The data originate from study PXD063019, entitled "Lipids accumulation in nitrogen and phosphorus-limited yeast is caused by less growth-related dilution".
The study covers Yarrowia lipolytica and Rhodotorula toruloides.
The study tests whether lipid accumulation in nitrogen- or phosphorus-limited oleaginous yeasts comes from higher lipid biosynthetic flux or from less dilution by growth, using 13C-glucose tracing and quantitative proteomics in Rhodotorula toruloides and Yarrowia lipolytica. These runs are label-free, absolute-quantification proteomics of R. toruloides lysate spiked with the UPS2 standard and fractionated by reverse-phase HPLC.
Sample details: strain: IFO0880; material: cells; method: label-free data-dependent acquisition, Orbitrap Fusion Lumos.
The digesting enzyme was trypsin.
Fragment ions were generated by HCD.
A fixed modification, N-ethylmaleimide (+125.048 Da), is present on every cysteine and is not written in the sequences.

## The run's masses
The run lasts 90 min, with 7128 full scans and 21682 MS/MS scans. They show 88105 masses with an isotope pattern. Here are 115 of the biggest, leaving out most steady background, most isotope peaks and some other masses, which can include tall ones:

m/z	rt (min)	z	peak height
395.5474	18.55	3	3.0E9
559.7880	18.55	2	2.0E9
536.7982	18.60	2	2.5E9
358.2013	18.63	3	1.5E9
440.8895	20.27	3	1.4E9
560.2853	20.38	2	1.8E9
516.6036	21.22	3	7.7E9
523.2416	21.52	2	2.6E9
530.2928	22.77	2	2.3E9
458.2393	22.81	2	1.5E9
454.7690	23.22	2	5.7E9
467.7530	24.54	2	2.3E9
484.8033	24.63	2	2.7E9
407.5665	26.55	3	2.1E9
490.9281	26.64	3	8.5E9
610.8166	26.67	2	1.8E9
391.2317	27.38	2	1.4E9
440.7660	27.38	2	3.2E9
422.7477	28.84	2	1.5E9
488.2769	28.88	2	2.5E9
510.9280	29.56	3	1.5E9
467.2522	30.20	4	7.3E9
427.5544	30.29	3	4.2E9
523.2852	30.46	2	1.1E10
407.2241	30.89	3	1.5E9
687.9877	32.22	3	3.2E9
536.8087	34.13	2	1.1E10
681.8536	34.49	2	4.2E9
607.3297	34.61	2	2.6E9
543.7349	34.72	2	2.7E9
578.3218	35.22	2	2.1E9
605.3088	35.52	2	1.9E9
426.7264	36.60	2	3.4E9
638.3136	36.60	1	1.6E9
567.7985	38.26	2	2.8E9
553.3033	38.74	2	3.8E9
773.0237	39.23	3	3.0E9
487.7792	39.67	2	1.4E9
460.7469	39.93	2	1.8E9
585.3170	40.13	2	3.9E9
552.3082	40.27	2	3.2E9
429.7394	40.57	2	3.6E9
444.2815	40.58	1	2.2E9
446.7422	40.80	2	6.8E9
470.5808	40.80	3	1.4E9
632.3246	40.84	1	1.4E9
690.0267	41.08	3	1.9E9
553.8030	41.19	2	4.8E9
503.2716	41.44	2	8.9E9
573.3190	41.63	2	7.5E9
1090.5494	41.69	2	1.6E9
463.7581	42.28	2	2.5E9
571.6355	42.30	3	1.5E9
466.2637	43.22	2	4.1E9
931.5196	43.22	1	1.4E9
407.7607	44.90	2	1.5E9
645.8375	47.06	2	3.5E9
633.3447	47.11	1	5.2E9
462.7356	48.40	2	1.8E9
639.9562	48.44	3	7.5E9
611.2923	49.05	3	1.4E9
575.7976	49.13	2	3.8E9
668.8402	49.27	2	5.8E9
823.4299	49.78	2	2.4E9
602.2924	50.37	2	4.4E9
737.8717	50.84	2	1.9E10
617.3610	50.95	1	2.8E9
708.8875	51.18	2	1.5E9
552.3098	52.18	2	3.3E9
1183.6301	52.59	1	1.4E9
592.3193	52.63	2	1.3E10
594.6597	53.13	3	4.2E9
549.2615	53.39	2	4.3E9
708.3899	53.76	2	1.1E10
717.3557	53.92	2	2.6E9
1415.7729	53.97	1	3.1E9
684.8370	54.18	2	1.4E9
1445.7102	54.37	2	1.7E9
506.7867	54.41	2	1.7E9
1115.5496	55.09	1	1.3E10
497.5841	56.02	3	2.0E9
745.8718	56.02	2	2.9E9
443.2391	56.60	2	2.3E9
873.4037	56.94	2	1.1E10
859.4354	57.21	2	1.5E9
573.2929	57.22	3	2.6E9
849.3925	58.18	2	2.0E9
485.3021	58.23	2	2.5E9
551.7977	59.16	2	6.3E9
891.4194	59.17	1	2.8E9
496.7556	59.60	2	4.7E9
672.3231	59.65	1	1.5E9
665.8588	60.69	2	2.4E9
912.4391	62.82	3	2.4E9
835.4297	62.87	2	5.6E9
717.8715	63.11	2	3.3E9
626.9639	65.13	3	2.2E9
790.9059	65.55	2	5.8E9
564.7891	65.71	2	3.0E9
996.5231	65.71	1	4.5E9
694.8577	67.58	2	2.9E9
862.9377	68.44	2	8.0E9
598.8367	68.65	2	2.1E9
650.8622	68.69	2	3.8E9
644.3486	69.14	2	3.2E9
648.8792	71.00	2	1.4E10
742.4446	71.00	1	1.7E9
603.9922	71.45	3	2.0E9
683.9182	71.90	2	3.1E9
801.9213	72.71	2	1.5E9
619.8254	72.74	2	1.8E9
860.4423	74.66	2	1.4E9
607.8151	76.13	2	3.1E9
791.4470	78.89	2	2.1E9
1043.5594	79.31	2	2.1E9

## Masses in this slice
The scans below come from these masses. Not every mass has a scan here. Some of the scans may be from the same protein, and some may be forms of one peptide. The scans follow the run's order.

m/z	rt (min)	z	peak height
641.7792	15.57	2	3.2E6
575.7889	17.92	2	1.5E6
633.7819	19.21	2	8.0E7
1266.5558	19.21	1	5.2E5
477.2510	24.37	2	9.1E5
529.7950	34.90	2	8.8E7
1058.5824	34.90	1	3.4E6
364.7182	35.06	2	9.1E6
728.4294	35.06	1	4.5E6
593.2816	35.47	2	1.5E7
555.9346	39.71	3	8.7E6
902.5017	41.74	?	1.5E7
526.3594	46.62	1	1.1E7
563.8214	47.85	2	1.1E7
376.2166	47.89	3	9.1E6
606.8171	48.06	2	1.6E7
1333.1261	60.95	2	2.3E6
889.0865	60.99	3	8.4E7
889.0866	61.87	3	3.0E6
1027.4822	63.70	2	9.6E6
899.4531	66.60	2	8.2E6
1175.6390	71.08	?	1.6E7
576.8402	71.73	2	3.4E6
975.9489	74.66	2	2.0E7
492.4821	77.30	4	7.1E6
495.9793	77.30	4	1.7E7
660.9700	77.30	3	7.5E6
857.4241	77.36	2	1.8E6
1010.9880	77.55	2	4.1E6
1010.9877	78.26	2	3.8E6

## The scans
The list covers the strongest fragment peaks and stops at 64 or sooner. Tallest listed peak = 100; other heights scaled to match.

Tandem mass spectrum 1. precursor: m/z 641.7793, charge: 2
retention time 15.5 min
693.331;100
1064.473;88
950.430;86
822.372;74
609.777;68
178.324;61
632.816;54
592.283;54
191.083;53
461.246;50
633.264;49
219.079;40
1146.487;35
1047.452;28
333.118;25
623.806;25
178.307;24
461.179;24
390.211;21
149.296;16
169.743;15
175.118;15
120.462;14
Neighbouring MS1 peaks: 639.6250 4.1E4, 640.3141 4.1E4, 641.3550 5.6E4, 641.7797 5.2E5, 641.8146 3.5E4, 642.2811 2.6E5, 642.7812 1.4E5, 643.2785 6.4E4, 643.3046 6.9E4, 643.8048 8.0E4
Peptide call: M[Oxidation]ANQETMATNR 99%
From: Capsular associated protein (FGENESH: predicted gene_6.352, A0A0K3CCT8)
Marked peaks:
y1 175.118
a2 191.083
b2 219.079
b3 333.118
y3 390.211
b4 461.179
y4 461.246
y5 592.283
p-64^2 609.777
p-17^2 633.264
y6 693.331
y7 822.372
y8 950.430
y9-17 1047.452
y9 1064.473

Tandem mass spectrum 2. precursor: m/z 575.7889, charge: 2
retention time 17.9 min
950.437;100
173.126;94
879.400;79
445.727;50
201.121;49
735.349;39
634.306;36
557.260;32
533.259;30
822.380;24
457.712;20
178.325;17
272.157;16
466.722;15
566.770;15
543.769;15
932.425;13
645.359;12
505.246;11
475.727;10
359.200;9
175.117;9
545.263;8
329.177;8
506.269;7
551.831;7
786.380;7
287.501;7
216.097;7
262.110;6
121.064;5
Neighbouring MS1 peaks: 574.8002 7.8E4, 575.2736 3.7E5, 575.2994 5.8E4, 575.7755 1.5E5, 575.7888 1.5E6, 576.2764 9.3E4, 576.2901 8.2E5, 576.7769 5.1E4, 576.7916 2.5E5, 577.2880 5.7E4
Peptide call: SLAGSTTSSPSR 99%
From: Proteophosphoglycan ppg4 (AAT19DRAFT_16170, A0A2T0A5X7)
Marked peaks:
a2 173.126
y1 175.117
b2 201.121
b3 272.157
b4 329.177
y3 359.200
y10-18^2 466.722
y10^2 475.727
y5 533.259
p-18^2 566.770
y6 634.306
y7 735.349
y8 822.380
y9 879.400
y10-18 932.425
y10 950.437

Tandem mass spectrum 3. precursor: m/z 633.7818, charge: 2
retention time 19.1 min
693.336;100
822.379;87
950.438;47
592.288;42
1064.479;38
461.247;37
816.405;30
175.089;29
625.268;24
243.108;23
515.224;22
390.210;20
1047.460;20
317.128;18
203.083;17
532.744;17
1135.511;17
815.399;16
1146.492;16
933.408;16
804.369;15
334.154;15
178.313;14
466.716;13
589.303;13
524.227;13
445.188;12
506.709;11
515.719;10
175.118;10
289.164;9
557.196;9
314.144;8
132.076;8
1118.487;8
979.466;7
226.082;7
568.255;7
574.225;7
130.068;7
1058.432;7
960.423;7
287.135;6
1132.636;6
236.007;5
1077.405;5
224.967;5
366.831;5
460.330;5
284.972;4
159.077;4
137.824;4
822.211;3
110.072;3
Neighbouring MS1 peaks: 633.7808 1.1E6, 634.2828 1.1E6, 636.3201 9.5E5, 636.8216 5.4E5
Compared with scan 1, the neutral mass is about 16.00 Da lighter. Shared peaks include scan 1's y1, y3, y4, y5, y6, y7, y8 and y9. Moved by the same mass: scan 1's b2 to 203.083, b3 to 317.128, b4 to 445.188.
Peptide call: MANQETMATNR 99%
From: Capsular associated protein (FGENESH: predicted gene_6.352, A0A0K3CCT8)
Marked peaks:
a2 175.089
y1 175.118
b2 203.083
internal NQ 243.108
internal ATN 287.135
y2 289.164
internal ANQ 314.144
b3 317.128
y3 390.210
b4 445.188
y4 461.247
y8-18^2 466.716
y9-17^2 524.227
y9^2 532.744
b5 574.225
y5 592.288
p-17^2 625.268
y6 693.336
y7-18 804.369
y7 822.379
y8-17 933.408
y8 950.438
y9-17 1047.460
y9 1064.479
y10-17 1118.487
y10 1135.511

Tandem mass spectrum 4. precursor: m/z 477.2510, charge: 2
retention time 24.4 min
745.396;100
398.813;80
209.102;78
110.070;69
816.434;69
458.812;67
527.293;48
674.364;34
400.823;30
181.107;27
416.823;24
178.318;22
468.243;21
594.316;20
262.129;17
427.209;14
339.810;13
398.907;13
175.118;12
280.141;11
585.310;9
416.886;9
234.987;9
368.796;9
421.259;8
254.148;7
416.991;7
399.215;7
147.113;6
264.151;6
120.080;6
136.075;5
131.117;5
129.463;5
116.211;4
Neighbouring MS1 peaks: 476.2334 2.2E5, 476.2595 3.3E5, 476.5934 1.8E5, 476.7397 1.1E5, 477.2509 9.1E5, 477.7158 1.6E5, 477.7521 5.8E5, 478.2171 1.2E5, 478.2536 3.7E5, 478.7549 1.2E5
Peptide call: HAAFPSPAR 90%
From: Proteophosphoglycan ppg4 (AAT19DRAFT_16170, A0A2T0A5X7)
Marked peaks:
Imm-H 110.070
Imm-F 120.080
y1 175.118
a2 181.107
b2 209.102
b3-18 262.129
y5^2 264.151
b3 280.141
a4 399.215
b4 427.209
p-18^2 468.243
y5 527.293
y6 674.364
y7 745.396
y8 816.434

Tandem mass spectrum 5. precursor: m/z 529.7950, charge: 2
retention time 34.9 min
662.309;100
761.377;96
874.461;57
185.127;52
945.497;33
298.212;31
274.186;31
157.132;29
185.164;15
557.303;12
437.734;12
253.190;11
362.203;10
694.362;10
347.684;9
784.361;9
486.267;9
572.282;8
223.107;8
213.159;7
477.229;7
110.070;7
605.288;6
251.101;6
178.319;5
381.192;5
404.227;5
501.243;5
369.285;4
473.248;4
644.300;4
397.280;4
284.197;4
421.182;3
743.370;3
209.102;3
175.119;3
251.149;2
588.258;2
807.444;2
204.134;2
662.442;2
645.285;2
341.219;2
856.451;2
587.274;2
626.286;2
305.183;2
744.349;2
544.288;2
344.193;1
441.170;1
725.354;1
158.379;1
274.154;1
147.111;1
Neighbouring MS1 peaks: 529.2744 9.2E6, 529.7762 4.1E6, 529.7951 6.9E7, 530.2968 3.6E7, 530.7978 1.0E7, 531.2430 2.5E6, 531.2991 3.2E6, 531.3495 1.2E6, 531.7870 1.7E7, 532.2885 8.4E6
Peptide call: IAIVGQN[Deamidated]GTGK 99%
From: RHTO0S02e05600g1_1 (RHTO0S_02e05600g, A0A061AHT5)
Marked peaks:
y1 147.111
a2 157.132
b2 185.127
internal IV-28 185.164
y2 204.134
internal IV 213.159
internal AIV 284.197
b3 298.212
y3 305.183
internal AIVG 341.219
y4-18 344.193
y4 362.203
a4 369.285
y8^2 381.192
b4 397.280
y9^2 437.734
y10^2 473.248
y5 477.229
y6-18 587.274
y6-17 588.258
y6 605.288
y7-18 644.300
y7-17 645.285
y7 662.309
y8-18 743.370
y8-17 744.349
y8 761.377
y9-18 856.451
y9 874.461
y10 945.497

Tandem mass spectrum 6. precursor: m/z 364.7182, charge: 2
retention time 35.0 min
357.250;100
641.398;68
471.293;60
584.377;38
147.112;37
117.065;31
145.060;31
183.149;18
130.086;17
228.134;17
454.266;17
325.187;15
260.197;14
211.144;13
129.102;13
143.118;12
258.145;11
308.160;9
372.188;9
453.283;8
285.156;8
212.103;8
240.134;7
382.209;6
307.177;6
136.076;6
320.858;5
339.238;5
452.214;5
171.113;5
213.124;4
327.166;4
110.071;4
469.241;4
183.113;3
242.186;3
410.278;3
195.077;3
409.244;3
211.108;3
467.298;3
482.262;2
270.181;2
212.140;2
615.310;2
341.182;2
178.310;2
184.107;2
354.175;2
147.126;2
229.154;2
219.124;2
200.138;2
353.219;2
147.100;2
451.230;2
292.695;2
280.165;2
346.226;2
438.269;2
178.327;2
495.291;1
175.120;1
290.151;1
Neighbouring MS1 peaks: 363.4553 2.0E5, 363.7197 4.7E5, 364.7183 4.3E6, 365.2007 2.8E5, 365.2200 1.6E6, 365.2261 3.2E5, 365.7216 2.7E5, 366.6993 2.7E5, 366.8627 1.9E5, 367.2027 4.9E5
Peptide call: SGLNPLK 99%
From: FGENESH: predicted gene_12.163 protein (FGENESH: predicted gene_12.163, A0A0K3CN73)
Marked peaks:
a2 117.065
y1-18 129.102
y1-17 130.086
internal GL-28 143.118
b2 145.060
y1 147.112
internal GL 171.113
internal PL-28 183.149
internal NP-28 184.107
internal LN-28 200.138
internal PL 211.144
internal NP 212.103
internal LN 228.134
b3-18 240.134
y2-18 242.186
b3 258.145
y2 260.197
internal GLN 285.156
y5^2 292.695
internal LNP 325.187
y3-18 339.238
b4-18 354.175
y3 357.250
b4 372.188
internal GLNP 382.209
internal LNPL 438.269
b5-18 451.230
b5-17 452.214
y4-18 453.283
y4-17 454.266
b5 469.241
y4 471.293
y5 584.377
y6 641.398

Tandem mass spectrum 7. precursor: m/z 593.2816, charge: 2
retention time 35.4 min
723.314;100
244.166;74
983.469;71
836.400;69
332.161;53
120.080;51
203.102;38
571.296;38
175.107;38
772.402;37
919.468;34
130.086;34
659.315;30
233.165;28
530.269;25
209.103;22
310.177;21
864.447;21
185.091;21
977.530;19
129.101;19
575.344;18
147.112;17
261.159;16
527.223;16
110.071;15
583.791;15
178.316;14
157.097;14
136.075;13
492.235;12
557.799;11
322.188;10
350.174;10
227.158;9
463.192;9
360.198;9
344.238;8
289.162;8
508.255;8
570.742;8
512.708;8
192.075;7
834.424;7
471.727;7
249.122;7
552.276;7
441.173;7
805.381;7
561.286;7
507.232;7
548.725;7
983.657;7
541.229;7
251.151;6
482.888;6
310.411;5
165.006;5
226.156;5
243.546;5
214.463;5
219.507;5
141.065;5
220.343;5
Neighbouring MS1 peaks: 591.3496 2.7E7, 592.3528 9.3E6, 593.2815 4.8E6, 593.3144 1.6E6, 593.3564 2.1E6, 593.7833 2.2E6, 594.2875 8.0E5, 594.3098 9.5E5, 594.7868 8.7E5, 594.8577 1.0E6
Peptide call: TTFLESM[Oxidation]ANR 99%
From: RHTO0S02e05600g1_1 (RHTO0S_02e05600g, A0A061AHT5)
Marked peaks:
Imm-F 120.080
a2 175.107
b2-18 185.091
b2 203.102
y2 289.162
b3-18 332.161
b3 350.174
y3 360.198
y8^2 492.235
y4 507.232
y5-64 530.269
p-64^2 561.286
y6-64 659.315
y6 723.314
y7 836.400
y8-64 919.468
y8 983.469

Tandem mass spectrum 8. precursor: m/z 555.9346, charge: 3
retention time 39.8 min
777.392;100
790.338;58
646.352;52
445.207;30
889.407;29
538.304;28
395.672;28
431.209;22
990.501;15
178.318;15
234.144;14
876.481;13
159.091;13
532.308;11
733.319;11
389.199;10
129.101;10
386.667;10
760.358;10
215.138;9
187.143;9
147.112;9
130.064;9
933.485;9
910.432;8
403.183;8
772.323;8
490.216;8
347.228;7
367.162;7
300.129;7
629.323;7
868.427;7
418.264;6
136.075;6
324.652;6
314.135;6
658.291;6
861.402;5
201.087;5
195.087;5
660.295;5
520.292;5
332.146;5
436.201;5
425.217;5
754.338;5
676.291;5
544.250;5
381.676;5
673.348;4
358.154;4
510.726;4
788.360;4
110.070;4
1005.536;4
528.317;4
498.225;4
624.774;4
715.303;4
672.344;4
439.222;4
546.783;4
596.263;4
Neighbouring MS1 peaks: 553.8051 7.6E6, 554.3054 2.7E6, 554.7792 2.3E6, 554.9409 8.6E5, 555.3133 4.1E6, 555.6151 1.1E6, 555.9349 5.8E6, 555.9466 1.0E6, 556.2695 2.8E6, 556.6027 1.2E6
Peptide call: GHHASWGGVMNNALSK 99%
From: Uncharacterized protein (AAT19DRAFT_12727, A0A2T0ACH6)
Marked peaks:
Imm-H 110.070
y1-18 129.101
y1 147.112
Imm-W 159.091
b2 195.087
y2 234.144
internal NNA 300.129
b3-18 314.135
b3 332.146
y3 347.228
b7-18^2 358.154
b7^2 367.162
b8-18^2 386.667
y7^2 389.199
b8^2 395.672
b4 403.183
y4 418.264
b9-18^2 436.201
b9^2 445.207
b5 490.216
b10^2 510.726
y5 532.308
b12^2 624.774
y6-17 629.323
y6 646.352
b6-18 658.291
b13^2 660.295
b6 676.291
b7-18 715.303
b7 733.319
b8-18 772.323
y7 777.392
b8 790.338
b9 889.407
y9 933.485
y10 990.501

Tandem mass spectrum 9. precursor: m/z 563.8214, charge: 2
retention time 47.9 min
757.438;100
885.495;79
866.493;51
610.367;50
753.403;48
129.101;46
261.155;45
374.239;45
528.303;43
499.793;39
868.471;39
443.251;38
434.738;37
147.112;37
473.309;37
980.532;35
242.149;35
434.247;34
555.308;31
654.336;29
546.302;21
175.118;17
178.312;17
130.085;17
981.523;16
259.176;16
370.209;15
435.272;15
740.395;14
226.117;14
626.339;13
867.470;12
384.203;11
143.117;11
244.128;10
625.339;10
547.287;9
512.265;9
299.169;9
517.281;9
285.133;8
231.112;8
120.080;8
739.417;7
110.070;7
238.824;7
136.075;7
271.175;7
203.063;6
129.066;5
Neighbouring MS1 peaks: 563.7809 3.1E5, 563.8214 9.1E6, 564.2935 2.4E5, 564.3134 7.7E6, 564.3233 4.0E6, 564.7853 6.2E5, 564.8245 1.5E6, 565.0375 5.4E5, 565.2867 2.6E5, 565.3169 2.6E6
Peptide call: AGIQFHVLNK 99%
From: BY PROTMAP: gi|472586996|gb|EMS24495.1| glucose inhibited division protein A [Rhodosporidium toruloides NP11] gi|647394819|emb|CDR36053.1| RHTO0S01e13168g1_1 [Rhodosporidium toruloides] (FGENESH: predicted gene_2.322, A0A0K3C9J3)
Marked peaks:
Imm-H 110.070
Imm-F 120.080
b2 129.066
y1-18 129.101
y1-17 130.085
y1 147.112
b3 242.149
y2-17 244.128
y2 261.155
internal FH 285.133
internal GIQ 299.169
b4 370.209
y3 374.239
internal FHV 384.203
y7-17^2 434.738
y7^2 443.251
y4 473.309
y8^2 499.793
internal QFHV 512.265
b5 517.281
y9^2 528.303
p-17^2 555.308
y5 610.367
a6 626.339
b6 654.336
b7 753.403
y6 757.438
b8 866.493
y7-17 868.471
y7 885.495
b9 980.532

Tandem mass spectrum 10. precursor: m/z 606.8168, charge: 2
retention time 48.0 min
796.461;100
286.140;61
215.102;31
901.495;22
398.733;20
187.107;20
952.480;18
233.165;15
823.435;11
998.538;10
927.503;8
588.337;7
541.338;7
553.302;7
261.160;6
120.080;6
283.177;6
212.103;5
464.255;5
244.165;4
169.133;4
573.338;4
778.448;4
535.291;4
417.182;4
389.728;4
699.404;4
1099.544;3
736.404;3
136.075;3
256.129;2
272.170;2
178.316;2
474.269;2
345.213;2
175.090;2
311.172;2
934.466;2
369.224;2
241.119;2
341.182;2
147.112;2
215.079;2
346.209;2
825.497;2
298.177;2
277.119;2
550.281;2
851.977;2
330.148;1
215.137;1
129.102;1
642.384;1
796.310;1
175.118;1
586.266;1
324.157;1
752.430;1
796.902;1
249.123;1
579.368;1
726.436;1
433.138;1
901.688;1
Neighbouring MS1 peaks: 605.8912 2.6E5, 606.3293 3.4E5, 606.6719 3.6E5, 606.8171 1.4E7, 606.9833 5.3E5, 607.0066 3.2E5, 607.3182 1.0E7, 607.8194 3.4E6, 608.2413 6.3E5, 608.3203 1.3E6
Peptide call: DVAMPGTPVTPK 99%
From: THO complex subunit 1 transcription elongation factor-domain containing protein (FGENESH: predicted gene_10.96, A0A0K3CKD5)
Marked peaks:
y1-18 129.102
y1 147.112
a2 187.107
b2 215.102
y2 244.165
internal PGT 256.129
b3 286.140
internal TPV 298.177
y3 345.213
y8-18^2 389.728
y8^2 398.733
b4 417.182
y9^2 464.255
y5 541.338
internal PGTPVT 553.302
y6 642.384
y7 699.404
y8-18 778.448
y8 796.461
y9 927.503
y10 998.538

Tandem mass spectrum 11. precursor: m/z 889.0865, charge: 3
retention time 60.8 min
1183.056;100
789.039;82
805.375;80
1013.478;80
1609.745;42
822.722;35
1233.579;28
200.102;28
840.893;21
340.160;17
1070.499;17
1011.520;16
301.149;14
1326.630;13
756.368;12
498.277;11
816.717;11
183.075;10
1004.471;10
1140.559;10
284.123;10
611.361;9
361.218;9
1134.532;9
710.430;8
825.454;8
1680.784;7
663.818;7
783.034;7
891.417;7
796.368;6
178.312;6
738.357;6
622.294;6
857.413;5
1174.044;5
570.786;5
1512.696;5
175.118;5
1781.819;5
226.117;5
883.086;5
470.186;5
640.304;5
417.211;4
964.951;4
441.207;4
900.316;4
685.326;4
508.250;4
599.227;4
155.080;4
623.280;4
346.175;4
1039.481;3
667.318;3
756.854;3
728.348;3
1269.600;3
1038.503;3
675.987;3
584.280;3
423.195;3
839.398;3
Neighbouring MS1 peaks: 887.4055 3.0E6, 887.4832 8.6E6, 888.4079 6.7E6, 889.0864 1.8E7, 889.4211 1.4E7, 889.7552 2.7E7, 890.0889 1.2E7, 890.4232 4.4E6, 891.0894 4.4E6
Peptide call: AQTPGANPFTAPGEGEEGEDVLHSVR 99%
From: BY PROTMAP: gi|472582241|gb|EMS19937.1| RanBP1 domain containing protein [Rhodosporidium toruloides NP11] gi|647399656|emb|CDR44554.1| RHTO0S09e06150g1_1 [Rhodosporidium toruloides] (FGENESH: predicted gene_11.90, A0A0K3CLA5)
Marked peaks:
internal PG 155.080
y1 175.118
b2-17 183.075
b2 200.102
internal PGA 226.117
b3-17 284.123
b3 301.149
internal PGAN 340.160
internal PFT 346.175
y3 361.218
internal PFTA 417.211
internal PGEGE 470.186
y4 498.277
b6-18 508.250
y10^2 570.786
internal PGANPF 584.280
internal PGEGEE 599.227
y5 611.361
b7-18 622.294
b7-17 623.280
b7 640.304
y12^2 663.818
y6 710.430
y13^2 728.348
y14^2 756.854
y23^3 789.039
y15-18^2 796.368
y15^2 805.375
y24^3 822.722
y7 825.454
y16^2 840.893
p-18^3 883.086
y17^2 891.417
y18^2 964.951
y19-18^2 1004.471
y9 1011.520
y19^2 1013.478
b11-18 1038.503
b11-17 1039.481
y20^2 1070.499
y22^2 1134.532
y10 1140.559
y23-18^2 1174.044
y23^2 1183.056
y24^2 1233.579
y11 1269.600
y12 1326.630
y14 1512.696
y15 1609.745
y16 1680.784
y17 1781.819

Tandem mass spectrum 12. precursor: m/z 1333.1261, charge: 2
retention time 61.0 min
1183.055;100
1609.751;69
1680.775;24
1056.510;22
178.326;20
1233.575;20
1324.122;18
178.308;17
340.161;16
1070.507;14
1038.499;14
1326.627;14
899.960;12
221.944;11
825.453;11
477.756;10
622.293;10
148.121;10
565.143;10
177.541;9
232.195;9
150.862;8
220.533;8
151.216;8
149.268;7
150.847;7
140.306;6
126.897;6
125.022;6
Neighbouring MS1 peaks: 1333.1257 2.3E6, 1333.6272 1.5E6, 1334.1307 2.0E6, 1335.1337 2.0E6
Same neutral mass as scan 11, at another charge and at about the same time. Recurring here: that scan's y7, y12, y15, y16, y20^2, y23^2 and y24^2.
Peptide call: AQTPGANPFTAPGEGEEGEDVLHSVR 90%
From: BY PROTMAP: gi|472582241|gb|EMS19937.1| RanBP1 domain containing protein [Rhodosporidium toruloides NP11] gi|647399656|emb|CDR44554.1| RHTO0S09e06150g1_1 [Rhodosporidium toruloides] (FGENESH: predicted gene_11.90, A0A0K3CLA5)
Marked peaks:
internal PGAN 340.161
b7-18 622.293
y7 825.453
b11-18 1038.499
b11 1056.510
y20^2 1070.507
y23^2 1183.055
y24^2 1233.575
p-18^2 1324.122
y12 1326.627
y15 1609.751
y16 1680.775

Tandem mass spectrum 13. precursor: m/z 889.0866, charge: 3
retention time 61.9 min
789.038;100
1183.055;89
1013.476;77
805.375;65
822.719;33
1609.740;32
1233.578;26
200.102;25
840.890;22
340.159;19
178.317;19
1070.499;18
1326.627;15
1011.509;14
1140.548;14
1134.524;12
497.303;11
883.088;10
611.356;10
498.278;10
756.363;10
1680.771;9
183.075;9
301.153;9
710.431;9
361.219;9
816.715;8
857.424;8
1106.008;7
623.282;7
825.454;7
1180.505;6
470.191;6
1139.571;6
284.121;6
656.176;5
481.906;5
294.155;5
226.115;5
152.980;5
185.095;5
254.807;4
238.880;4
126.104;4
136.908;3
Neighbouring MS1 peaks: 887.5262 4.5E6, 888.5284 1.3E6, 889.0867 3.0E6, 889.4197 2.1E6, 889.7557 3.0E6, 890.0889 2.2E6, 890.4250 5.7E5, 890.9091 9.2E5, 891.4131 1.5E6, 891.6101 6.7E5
The same precursor as scan 11. Recurring here: scan 11's y16^2, y19^2, y20^2, y22^2, y23^2, y23^3, y24^2 and y24^3.
Peptide call: AQTPGANPFTAPGEGEEGEDVLHSVR 99%
From: BY PROTMAP: gi|472582241|gb|EMS19937.1| RanBP1 domain containing protein [Rhodosporidium toruloides NP11] gi|647399656|emb|CDR44554.1| RHTO0S09e06150g1_1 [Rhodosporidium toruloides] (FGENESH: predicted gene_11.90, A0A0K3CLA5)
Marked peaks:
b2-17 183.075
b2 200.102
b3-17 284.121
b3 301.153
internal PGAN 340.159
y3 361.219
y4 498.278
y5 611.356
b7-17 623.282
y6 710.431
y23^3 789.038
y15^2 805.375
y24^3 822.719
y7 825.454
y16^2 840.890
p-18^3 883.088
y9 1011.509
y19^2 1013.476
y20^2 1070.499
y21^2 1106.008
y22^2 1134.524
y10 1140.548
y23^2 1183.055
y24^2 1233.578
y12 1326.627
y15 1609.740
y16 1680.771

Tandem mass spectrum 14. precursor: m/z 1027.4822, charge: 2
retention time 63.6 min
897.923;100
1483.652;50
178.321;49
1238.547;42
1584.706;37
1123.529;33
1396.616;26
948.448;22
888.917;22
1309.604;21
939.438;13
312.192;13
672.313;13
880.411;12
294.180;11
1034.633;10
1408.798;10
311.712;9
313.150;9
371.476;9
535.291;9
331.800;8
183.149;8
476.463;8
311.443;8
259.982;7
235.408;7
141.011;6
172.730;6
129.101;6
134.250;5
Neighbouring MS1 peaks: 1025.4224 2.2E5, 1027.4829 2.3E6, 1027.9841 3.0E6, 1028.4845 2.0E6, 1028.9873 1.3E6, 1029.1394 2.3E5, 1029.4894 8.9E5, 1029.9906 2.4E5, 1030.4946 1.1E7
Peptide call: ASTPLTSSAN[Deamidated]GSVEDLSSMAK 90%
From: RHTO0S02e05600g1_1 (RHTO0S_02e05600g, A0A061AHT5)
Marked peaks:
y1-18 129.101
internal TPL-18 294.180
internal TPL 312.192
y8 880.411
y18-18^2 888.917
y18^2 897.923
y19-18^2 939.438
y19^2 948.448
y11 1123.529
y12 1238.547
y13 1309.604
y14 1396.616
y15 1483.652
y16 1584.706

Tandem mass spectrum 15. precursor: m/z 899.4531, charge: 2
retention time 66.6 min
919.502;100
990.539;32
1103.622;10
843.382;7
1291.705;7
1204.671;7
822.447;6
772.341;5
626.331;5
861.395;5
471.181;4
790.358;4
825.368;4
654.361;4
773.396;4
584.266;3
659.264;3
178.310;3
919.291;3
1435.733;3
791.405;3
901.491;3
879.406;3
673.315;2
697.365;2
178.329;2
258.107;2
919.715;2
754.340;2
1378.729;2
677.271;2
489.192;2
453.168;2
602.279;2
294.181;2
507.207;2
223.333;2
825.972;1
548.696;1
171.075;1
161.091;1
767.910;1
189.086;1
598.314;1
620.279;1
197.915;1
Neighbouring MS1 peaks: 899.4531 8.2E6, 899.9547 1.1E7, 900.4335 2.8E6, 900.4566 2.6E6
Peptide call: STSSGSSTLAPPAGGFVFK 99%
From: BY PROTMAP: gi|472582241|gb|EMS19937.1| RanBP1 domain containing protein [Rhodosporidium toruloides NP11] gi|647399656|emb|CDR44554.1| RHTO0S09e06150g1_1 [Rhodosporidium toruloides] (FGENESH: predicted gene_11.90, A0A0K3CLA5)
Marked peaks:
a2 161.091
b2-18 171.075
b2 189.086
b3-18 258.107
y2 294.181
b6-18 489.192
b6 507.207
y6 654.361
b8-18 677.271
b9-18 790.358
y8 822.447
b10-18 861.395
b10 879.406
y9 919.502
y10 990.539
y11 1103.622
y12 1204.671
y13 1291.705
y14 1378.729

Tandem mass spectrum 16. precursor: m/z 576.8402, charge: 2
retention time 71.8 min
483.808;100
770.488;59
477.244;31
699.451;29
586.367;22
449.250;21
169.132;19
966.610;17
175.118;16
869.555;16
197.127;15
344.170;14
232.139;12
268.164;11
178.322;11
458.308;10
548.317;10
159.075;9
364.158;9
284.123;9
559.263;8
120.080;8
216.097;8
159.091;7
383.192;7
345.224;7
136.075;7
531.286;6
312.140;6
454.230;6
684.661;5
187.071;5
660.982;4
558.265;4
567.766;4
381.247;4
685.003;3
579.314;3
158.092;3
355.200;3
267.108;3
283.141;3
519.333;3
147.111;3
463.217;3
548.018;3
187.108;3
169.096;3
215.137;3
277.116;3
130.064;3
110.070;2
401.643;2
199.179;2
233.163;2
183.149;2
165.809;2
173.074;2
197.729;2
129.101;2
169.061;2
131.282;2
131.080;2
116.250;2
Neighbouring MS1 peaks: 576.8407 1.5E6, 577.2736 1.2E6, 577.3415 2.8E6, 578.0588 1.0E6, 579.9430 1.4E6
Peptide call: DAPVALQLIGR 99%
From: FGENESH: predicted gene_2.553 protein (FGENESH: predicted gene_2.553, A0A0K3C9F1)
Marked peaks:
y1-17 158.092
a2 159.075
b2-18 169.061
internal AP 169.096
internal PV-28 169.132
y1 175.118
b2 187.071
internal PV 197.127
y2 232.139
internal APV 268.164
b3 284.123
y3 345.224
a4 355.200
internal PVAL 381.247
b4 383.192
b5 454.230
y4 458.308
y9^2 483.808
y5 586.367
y6 699.451
y7 770.488
y8 869.555
y9 966.610

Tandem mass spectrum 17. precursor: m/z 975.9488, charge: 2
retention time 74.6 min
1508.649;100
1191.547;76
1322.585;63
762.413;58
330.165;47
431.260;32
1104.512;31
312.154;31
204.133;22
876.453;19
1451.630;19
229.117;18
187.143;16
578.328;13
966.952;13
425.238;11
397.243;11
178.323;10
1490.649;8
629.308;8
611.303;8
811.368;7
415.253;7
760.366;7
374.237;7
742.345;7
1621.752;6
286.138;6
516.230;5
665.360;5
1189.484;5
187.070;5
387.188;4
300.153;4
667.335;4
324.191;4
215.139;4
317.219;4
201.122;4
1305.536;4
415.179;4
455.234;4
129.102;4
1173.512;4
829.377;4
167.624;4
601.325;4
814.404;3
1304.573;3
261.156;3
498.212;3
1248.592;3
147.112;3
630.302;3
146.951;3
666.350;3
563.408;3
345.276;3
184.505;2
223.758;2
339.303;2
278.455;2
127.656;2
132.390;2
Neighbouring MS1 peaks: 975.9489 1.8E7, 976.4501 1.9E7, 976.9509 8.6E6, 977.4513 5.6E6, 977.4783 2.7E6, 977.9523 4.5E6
Peptide call: LDTIGEMSCNPSFGGIGK 99%
From: BY PROTMAP: gi|472586996|gb|EMS24495.1| glucose inhibited division protein A [Rhodosporidium toruloides NP11] gi|647394819|emb|CDR36053.1| RHTO0S01e13168g1_1 [Rhodosporidium toruloides] (FGENESH: predicted gene_2.322, A0A0K3C9J3)
Marked peaks:
y1-18 129.102
y1 147.112
internal GE 187.070
internal TI-28 187.143
a2 201.122
y2 204.133
internal TI 215.139
b2 229.117
internal IGE 300.153
b3-18 312.154
y3 317.219
b3 330.165
y4 374.237
internal DTIG 387.188
b4-18 425.238
y5 431.260
y6 578.328
b6-18 611.303
b6 629.308
y7 665.360
b7-18 742.345
y8 762.413
y15^2 811.368
b8-18 829.377
y9 876.453
p-18^2 966.952
y10 1104.512
b10 1189.484
y11 1191.547
y12-18 1304.573
y12 1322.585
y13 1451.630
y14-18 1490.649
y14 1508.649
y15 1621.752

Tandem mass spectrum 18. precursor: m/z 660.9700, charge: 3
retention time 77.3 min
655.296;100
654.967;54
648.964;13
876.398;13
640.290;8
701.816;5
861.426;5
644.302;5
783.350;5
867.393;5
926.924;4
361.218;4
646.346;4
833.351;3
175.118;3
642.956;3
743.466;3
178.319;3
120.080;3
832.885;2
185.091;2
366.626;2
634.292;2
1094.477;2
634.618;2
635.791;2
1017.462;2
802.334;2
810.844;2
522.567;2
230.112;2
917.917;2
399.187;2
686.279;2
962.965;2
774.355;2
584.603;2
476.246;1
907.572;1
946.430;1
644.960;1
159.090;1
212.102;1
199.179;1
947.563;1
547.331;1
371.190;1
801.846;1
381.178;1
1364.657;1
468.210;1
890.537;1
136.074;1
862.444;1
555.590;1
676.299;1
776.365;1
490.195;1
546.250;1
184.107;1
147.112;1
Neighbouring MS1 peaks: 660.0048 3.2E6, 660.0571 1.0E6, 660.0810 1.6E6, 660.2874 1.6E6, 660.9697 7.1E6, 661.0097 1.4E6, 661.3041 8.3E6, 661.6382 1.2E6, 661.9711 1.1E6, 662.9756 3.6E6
Peptide call: QTSVYDQFLSQGLDSVR with a calcium ion in place of two protons (+37.947 Da) (unlocalised) 90%
From: Aminopeptidase (FGENESH: predicted gene_1.624, A0A0K3C7F8)
Marked peaks:
Imm-F 120.080
Imm-Y 136.074
y1 175.118
b2-18 212.102
b2 230.112
y3 361.218
b4-17 399.187
y4 476.246
y14^3 555.590
y15^3 584.603
y6 646.346
p-18^3 654.967
p-17^3 655.296
y12^2 701.816
y13-18^2 774.355
y13^2 783.350
y14^2 832.885
y8 861.426
y15-18^2 867.393
y15^2 876.398
y16-18^2 917.917
y16^2 926.924

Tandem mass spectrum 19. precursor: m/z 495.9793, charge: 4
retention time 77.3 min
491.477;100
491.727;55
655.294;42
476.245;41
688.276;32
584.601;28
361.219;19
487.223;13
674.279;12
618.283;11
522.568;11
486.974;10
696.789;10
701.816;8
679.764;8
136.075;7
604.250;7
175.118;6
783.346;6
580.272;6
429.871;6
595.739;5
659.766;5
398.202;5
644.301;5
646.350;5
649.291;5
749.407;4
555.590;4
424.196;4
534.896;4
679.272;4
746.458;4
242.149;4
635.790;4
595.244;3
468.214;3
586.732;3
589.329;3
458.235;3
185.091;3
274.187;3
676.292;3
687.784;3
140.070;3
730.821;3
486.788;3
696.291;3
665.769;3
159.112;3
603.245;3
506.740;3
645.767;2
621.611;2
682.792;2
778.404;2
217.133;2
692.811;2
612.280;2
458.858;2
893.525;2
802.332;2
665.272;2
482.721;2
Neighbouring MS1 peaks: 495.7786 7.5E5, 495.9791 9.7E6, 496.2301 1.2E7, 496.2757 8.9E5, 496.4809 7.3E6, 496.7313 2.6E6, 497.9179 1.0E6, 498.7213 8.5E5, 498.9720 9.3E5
Same neutral mass and time as scan 18, whose y3, y4, y6, y12^2, y13^2, y14^3 and y15^3 are here too. So this is probably the same peptide, though this scan can't settle it alone.
Peptide call: unassigned

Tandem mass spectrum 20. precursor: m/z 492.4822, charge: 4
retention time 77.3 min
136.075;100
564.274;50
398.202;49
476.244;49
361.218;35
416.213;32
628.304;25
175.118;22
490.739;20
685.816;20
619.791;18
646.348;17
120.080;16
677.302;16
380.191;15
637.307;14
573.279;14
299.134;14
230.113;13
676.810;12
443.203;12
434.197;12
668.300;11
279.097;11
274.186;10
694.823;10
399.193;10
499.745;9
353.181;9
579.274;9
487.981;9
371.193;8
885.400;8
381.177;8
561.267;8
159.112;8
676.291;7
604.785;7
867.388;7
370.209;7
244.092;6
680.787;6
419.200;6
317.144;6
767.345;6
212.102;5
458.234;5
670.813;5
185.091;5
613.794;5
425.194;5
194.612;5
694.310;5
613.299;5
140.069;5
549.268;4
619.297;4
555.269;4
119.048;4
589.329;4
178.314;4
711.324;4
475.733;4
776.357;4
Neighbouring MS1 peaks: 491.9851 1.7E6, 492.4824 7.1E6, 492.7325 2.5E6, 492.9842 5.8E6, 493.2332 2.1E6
Peptide call: no reliable match

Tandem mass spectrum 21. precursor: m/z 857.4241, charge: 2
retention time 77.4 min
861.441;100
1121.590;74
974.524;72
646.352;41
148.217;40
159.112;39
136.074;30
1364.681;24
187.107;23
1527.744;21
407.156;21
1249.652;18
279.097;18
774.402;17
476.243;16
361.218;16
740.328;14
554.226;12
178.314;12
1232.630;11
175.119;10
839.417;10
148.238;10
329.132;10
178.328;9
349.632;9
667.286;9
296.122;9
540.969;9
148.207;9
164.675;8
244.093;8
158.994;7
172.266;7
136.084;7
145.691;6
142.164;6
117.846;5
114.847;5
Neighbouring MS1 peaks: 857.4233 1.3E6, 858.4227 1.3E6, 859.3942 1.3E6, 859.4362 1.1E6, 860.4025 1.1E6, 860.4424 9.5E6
Compared with scan 18, this peptide measures about 267.05 Da lighter. Shared peaks include scan 18's y1, y3, y4, y6 and y8.
Peptide call: SVYDQFLSQGLDSVR 99%
From: Aminopeptidase (FGENESH: predicted gene_1.624, A0A0K3C7F8)
Marked peaks:
Imm-Y 136.074
a2 159.112
y1 175.119
b2 187.107
internal DQ 244.093
internal YD 279.097
y3 361.218
internal YDQ 407.156
y4 476.243
internal YDQF 554.226
y6 646.352
b6 740.328
y7 774.402
y8 861.441
y9 974.524
y10 1121.590
y11-17 1232.630
y11 1249.652
y12 1364.681
y13 1527.744

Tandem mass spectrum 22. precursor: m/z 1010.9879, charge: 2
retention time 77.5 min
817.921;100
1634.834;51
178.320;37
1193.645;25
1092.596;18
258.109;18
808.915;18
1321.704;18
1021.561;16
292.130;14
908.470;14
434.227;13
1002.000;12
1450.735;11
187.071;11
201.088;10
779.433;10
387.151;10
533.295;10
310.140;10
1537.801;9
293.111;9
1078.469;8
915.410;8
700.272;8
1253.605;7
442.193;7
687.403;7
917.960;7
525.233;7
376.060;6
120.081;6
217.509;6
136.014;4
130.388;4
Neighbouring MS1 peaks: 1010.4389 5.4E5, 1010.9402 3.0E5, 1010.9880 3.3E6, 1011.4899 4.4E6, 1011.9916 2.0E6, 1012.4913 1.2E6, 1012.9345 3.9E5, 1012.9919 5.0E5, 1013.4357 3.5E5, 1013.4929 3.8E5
Peptide call: GEAEPSEQTALEFVVQ[Deamidated]SAK 95%
From: RHTO0S02e05600g1_1 (RHTO0S_02e05600g, A0A061AHT5)
Marked peaks:
Imm-F 120.081
b2 187.071
internal EA 201.088
b3 258.109
b4 387.151
y4 434.227
internal PSEQ 442.193
y5 533.295
b7 700.272
y7 779.433
y15-18^2 808.915
y15^2 817.921
y8 908.470
y17^2 917.960
y9 1021.561
y10 1092.596
y11 1193.645
y12 1321.704
y13 1450.735
y15 1634.834

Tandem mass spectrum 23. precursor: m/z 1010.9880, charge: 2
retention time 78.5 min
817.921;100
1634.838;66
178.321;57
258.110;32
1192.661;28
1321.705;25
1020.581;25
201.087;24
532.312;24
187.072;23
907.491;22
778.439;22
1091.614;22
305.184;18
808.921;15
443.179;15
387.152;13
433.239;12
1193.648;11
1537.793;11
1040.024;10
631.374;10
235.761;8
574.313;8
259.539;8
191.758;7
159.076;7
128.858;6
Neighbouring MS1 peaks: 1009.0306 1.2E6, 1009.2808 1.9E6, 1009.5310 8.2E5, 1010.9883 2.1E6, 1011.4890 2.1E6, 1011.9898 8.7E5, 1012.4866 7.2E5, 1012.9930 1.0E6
The same precursor as scan 22. A modification may sit on another residue here, which would move the fragments between the two sites. Shared peaks include scan 22's b2, b3, b4, y12, y15 and y15^2.
Peptide call: GEAEPSEQ[Deamidated]TALEFVVQSAK 98%
From: RHTO0S02e05600g1_1 (RHTO0S_02e05600g, A0A061AHT5)
Marked peaks:
a2 159.076
b2 187.072
internal EA 201.087
b3 258.110
y3 305.184
b4 387.152
y4 433.239
internal EPSE 443.179
y5 532.312
y6 631.374
y7 778.439
y15-18^2 808.921
y15^2 817.921
y8 907.491
y9 1020.581
y10 1091.614
y11 1192.661
y12 1321.705
y14 1537.793
y15 1634.838

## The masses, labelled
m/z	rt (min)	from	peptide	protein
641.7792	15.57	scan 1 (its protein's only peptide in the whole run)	M[Oxidation]ANQETMATNR	Capsular associated protein (A0A0K3CCT8) (rests on one peptide)
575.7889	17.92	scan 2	SLAGSTTSSPSR	Proteophosphoglycan ppg4 (A0A2T0A5X7)
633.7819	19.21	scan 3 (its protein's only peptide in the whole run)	MANQETMATNR	Capsular associated protein (A0A0K3CCT8) (rests on one peptide)
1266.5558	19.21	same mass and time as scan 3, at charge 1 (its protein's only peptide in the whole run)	MANQETMATNR	Capsular associated protein (A0A0K3CCT8) (rests on one peptide)
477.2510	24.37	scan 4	HAAFPSPAR	Proteophosphoglycan ppg4 (A0A2T0A5X7)
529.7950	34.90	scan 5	IAIVGQN[Deamidated]GTGK	RHTO0S02e05600g1_1 (A0A061AHT5)
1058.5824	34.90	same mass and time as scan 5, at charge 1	IAIVGQN[Deamidated]GTGK	RHTO0S02e05600g1_1 (A0A061AHT5)
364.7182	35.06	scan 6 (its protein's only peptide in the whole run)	SGLNPLK	FGENESH: predicted gene_12.163 protein (A0A0K3CN73) (rests on one peptide)
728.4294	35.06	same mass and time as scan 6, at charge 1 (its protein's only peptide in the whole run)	SGLNPLK	FGENESH: predicted gene_12.163 protein (A0A0K3CN73) (rests on one peptide)
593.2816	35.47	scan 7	TTFLESM[Oxidation]ANR	RHTO0S02e05600g1_1 (A0A061AHT5)
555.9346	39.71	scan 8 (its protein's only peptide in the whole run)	GHHASWGGVMNNALSK	Uncharacterized protein (A0A2T0ACH6) (rests on one peptide)
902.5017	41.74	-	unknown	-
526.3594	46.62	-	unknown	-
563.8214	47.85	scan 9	AGIQFHVLNK	BY PROTMAP: gi|472586996|gb|EMS24495.1| glucose inhibited division protein A [Rhodosporidium toruloides NP11] gi|647394819|emb|CDR36053.1| RHTO0S01e13168g1_1 [Rhodosporidium toruloides] (A0A0K3C9J3)
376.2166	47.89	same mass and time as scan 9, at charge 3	AGIQFHVLNK	BY PROTMAP: gi|472586996|gb|EMS24495.1| glucose inhibited division protein A [Rhodosporidium toruloides NP11] gi|647394819|emb|CDR36053.1| RHTO0S01e13168g1_1 [Rhodosporidium toruloides] (A0A0K3C9J3)
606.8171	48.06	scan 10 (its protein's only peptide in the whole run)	DVAMPGTPVTPK	THO complex subunit 1 transcription elongation factor-domain containing protein (A0A0K3CKD5) (rests on one peptide)
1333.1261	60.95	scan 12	AQTPGANPFTAPGEGEEGEDVLHSVR	BY PROTMAP: gi|472582241|gb|EMS19937.1| RanBP1 domain containing protein [Rhodosporidium toruloides NP11] gi|647399656|emb|CDR44554.1| RHTO0S09e06150g1_1 [Rhodosporidium toruloides] (A0A0K3CLA5)
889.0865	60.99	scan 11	AQTPGANPFTAPGEGEEGEDVLHSVR	BY PROTMAP: gi|472582241|gb|EMS19937.1| RanBP1 domain containing protein [Rhodosporidium toruloides NP11] gi|647399656|emb|CDR44554.1| RHTO0S09e06150g1_1 [Rhodosporidium toruloides] (A0A0K3CLA5)
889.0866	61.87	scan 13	AQTPGANPFTAPGEGEEGEDVLHSVR	BY PROTMAP: gi|472582241|gb|EMS19937.1| RanBP1 domain containing protein [Rhodosporidium toruloides NP11] gi|647399656|emb|CDR44554.1| RHTO0S09e06150g1_1 [Rhodosporidium toruloides] (A0A0K3CLA5)
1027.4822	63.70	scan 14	ASTPLTSSAN[Deamidated]GSVEDLSSMAK	RHTO0S02e05600g1_1 (A0A061AHT5)
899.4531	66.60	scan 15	STSSGSSTLAPPAGGFVFK	BY PROTMAP: gi|472582241|gb|EMS19937.1| RanBP1 domain containing protein [Rhodosporidium toruloides NP11] gi|647399656|emb|CDR44554.1| RHTO0S09e06150g1_1 [Rhodosporidium toruloides] (A0A0K3CLA5)
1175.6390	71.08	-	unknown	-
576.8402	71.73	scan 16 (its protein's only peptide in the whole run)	DAPVALQLIGR	FGENESH: predicted gene_2.553 protein (A0A0K3C9F1) (rests on one peptide)
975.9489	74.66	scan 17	LDTIGEMSCNPSFGGIGK	BY PROTMAP: gi|472586996|gb|EMS24495.1| glucose inhibited division protein A [Rhodosporidium toruloides NP11] gi|647394819|emb|CDR36053.1| RHTO0S01e13168g1_1 [Rhodosporidium toruloides] (A0A0K3C9J3)
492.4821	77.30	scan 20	unknown	-
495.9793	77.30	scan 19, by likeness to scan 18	QTSVYDQFLSQGLDSVR + a calcium ion in place of two protons (+37.947 Da) (site open)	Aminopeptidase (A0A0K3C7F8)
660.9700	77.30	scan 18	QTSVYDQFLSQGLDSVR + a calcium ion in place of two protons (+37.947 Da) (site open)	Aminopeptidase (A0A0K3C7F8)
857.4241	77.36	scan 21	SVYDQFLSQGLDSVR	Aminopeptidase (A0A0K3C7F8)
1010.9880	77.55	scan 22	GEAEPSEQTALEFVVQ[Deamidated]SAK	RHTO0S02e05600g1_1 (A0A061AHT5)
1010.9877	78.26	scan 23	GEAEPSEQ[Deamidated]TALEFVVQSAK	RHTO0S02e05600g1_1 (A0A061AHT5)

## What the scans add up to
- Scans 2 and 4: 2 peptides of Proteophosphoglycan ppg4 (AAT19DRAFT_16170, A0A2T0A5X7). These scans cover residues 110-121 and 1327-1335 of its 1545 residues.
- Scans 5, 7, 14, 22 and 23: 4 peptides of RHTO0S02e05600g1_1 (RHTO0S_02e05600g, A0A061AHT5). These scans cover residues 38-58, 119-128, 143-161 and 423-433 of its 629 residues.
- Scans 9 and 17: 2 peptides of BY PROTMAP: gi|472586996|gb|EMS24495.1| glucose inhibited division protein A [Rhodosporidium toruloides NP11] gi|647394819|emb|CDR36053.1| RHTO0S01e13168g1_1 [Rhodosporidium toruloides] (FGENESH: predicted gene_2.322, A0A0K3C9J3). These scans cover residues 87-104 and 125-134 of its 706 residues.
- Scans 11, 12, 13 and 15: 2 peptides of BY PROTMAP: gi|472582241|gb|EMS19937.1| RanBP1 domain containing protein [Rhodosporidium toruloides NP11] gi|647399656|emb|CDR44554.1| RHTO0S09e06150g1_1 [Rhodosporidium toruloides] (FGENESH: predicted gene_11.90, A0A0K3CLA5). These scans cover residues 334-352 and 698-723 of its 825 residues.
- Scans 18 and 21: 2 peptides of Aminopeptidase (FGENESH: predicted gene_1.624, A0A0K3C7F8). These scans cover residues 898-914 of its 938 residues.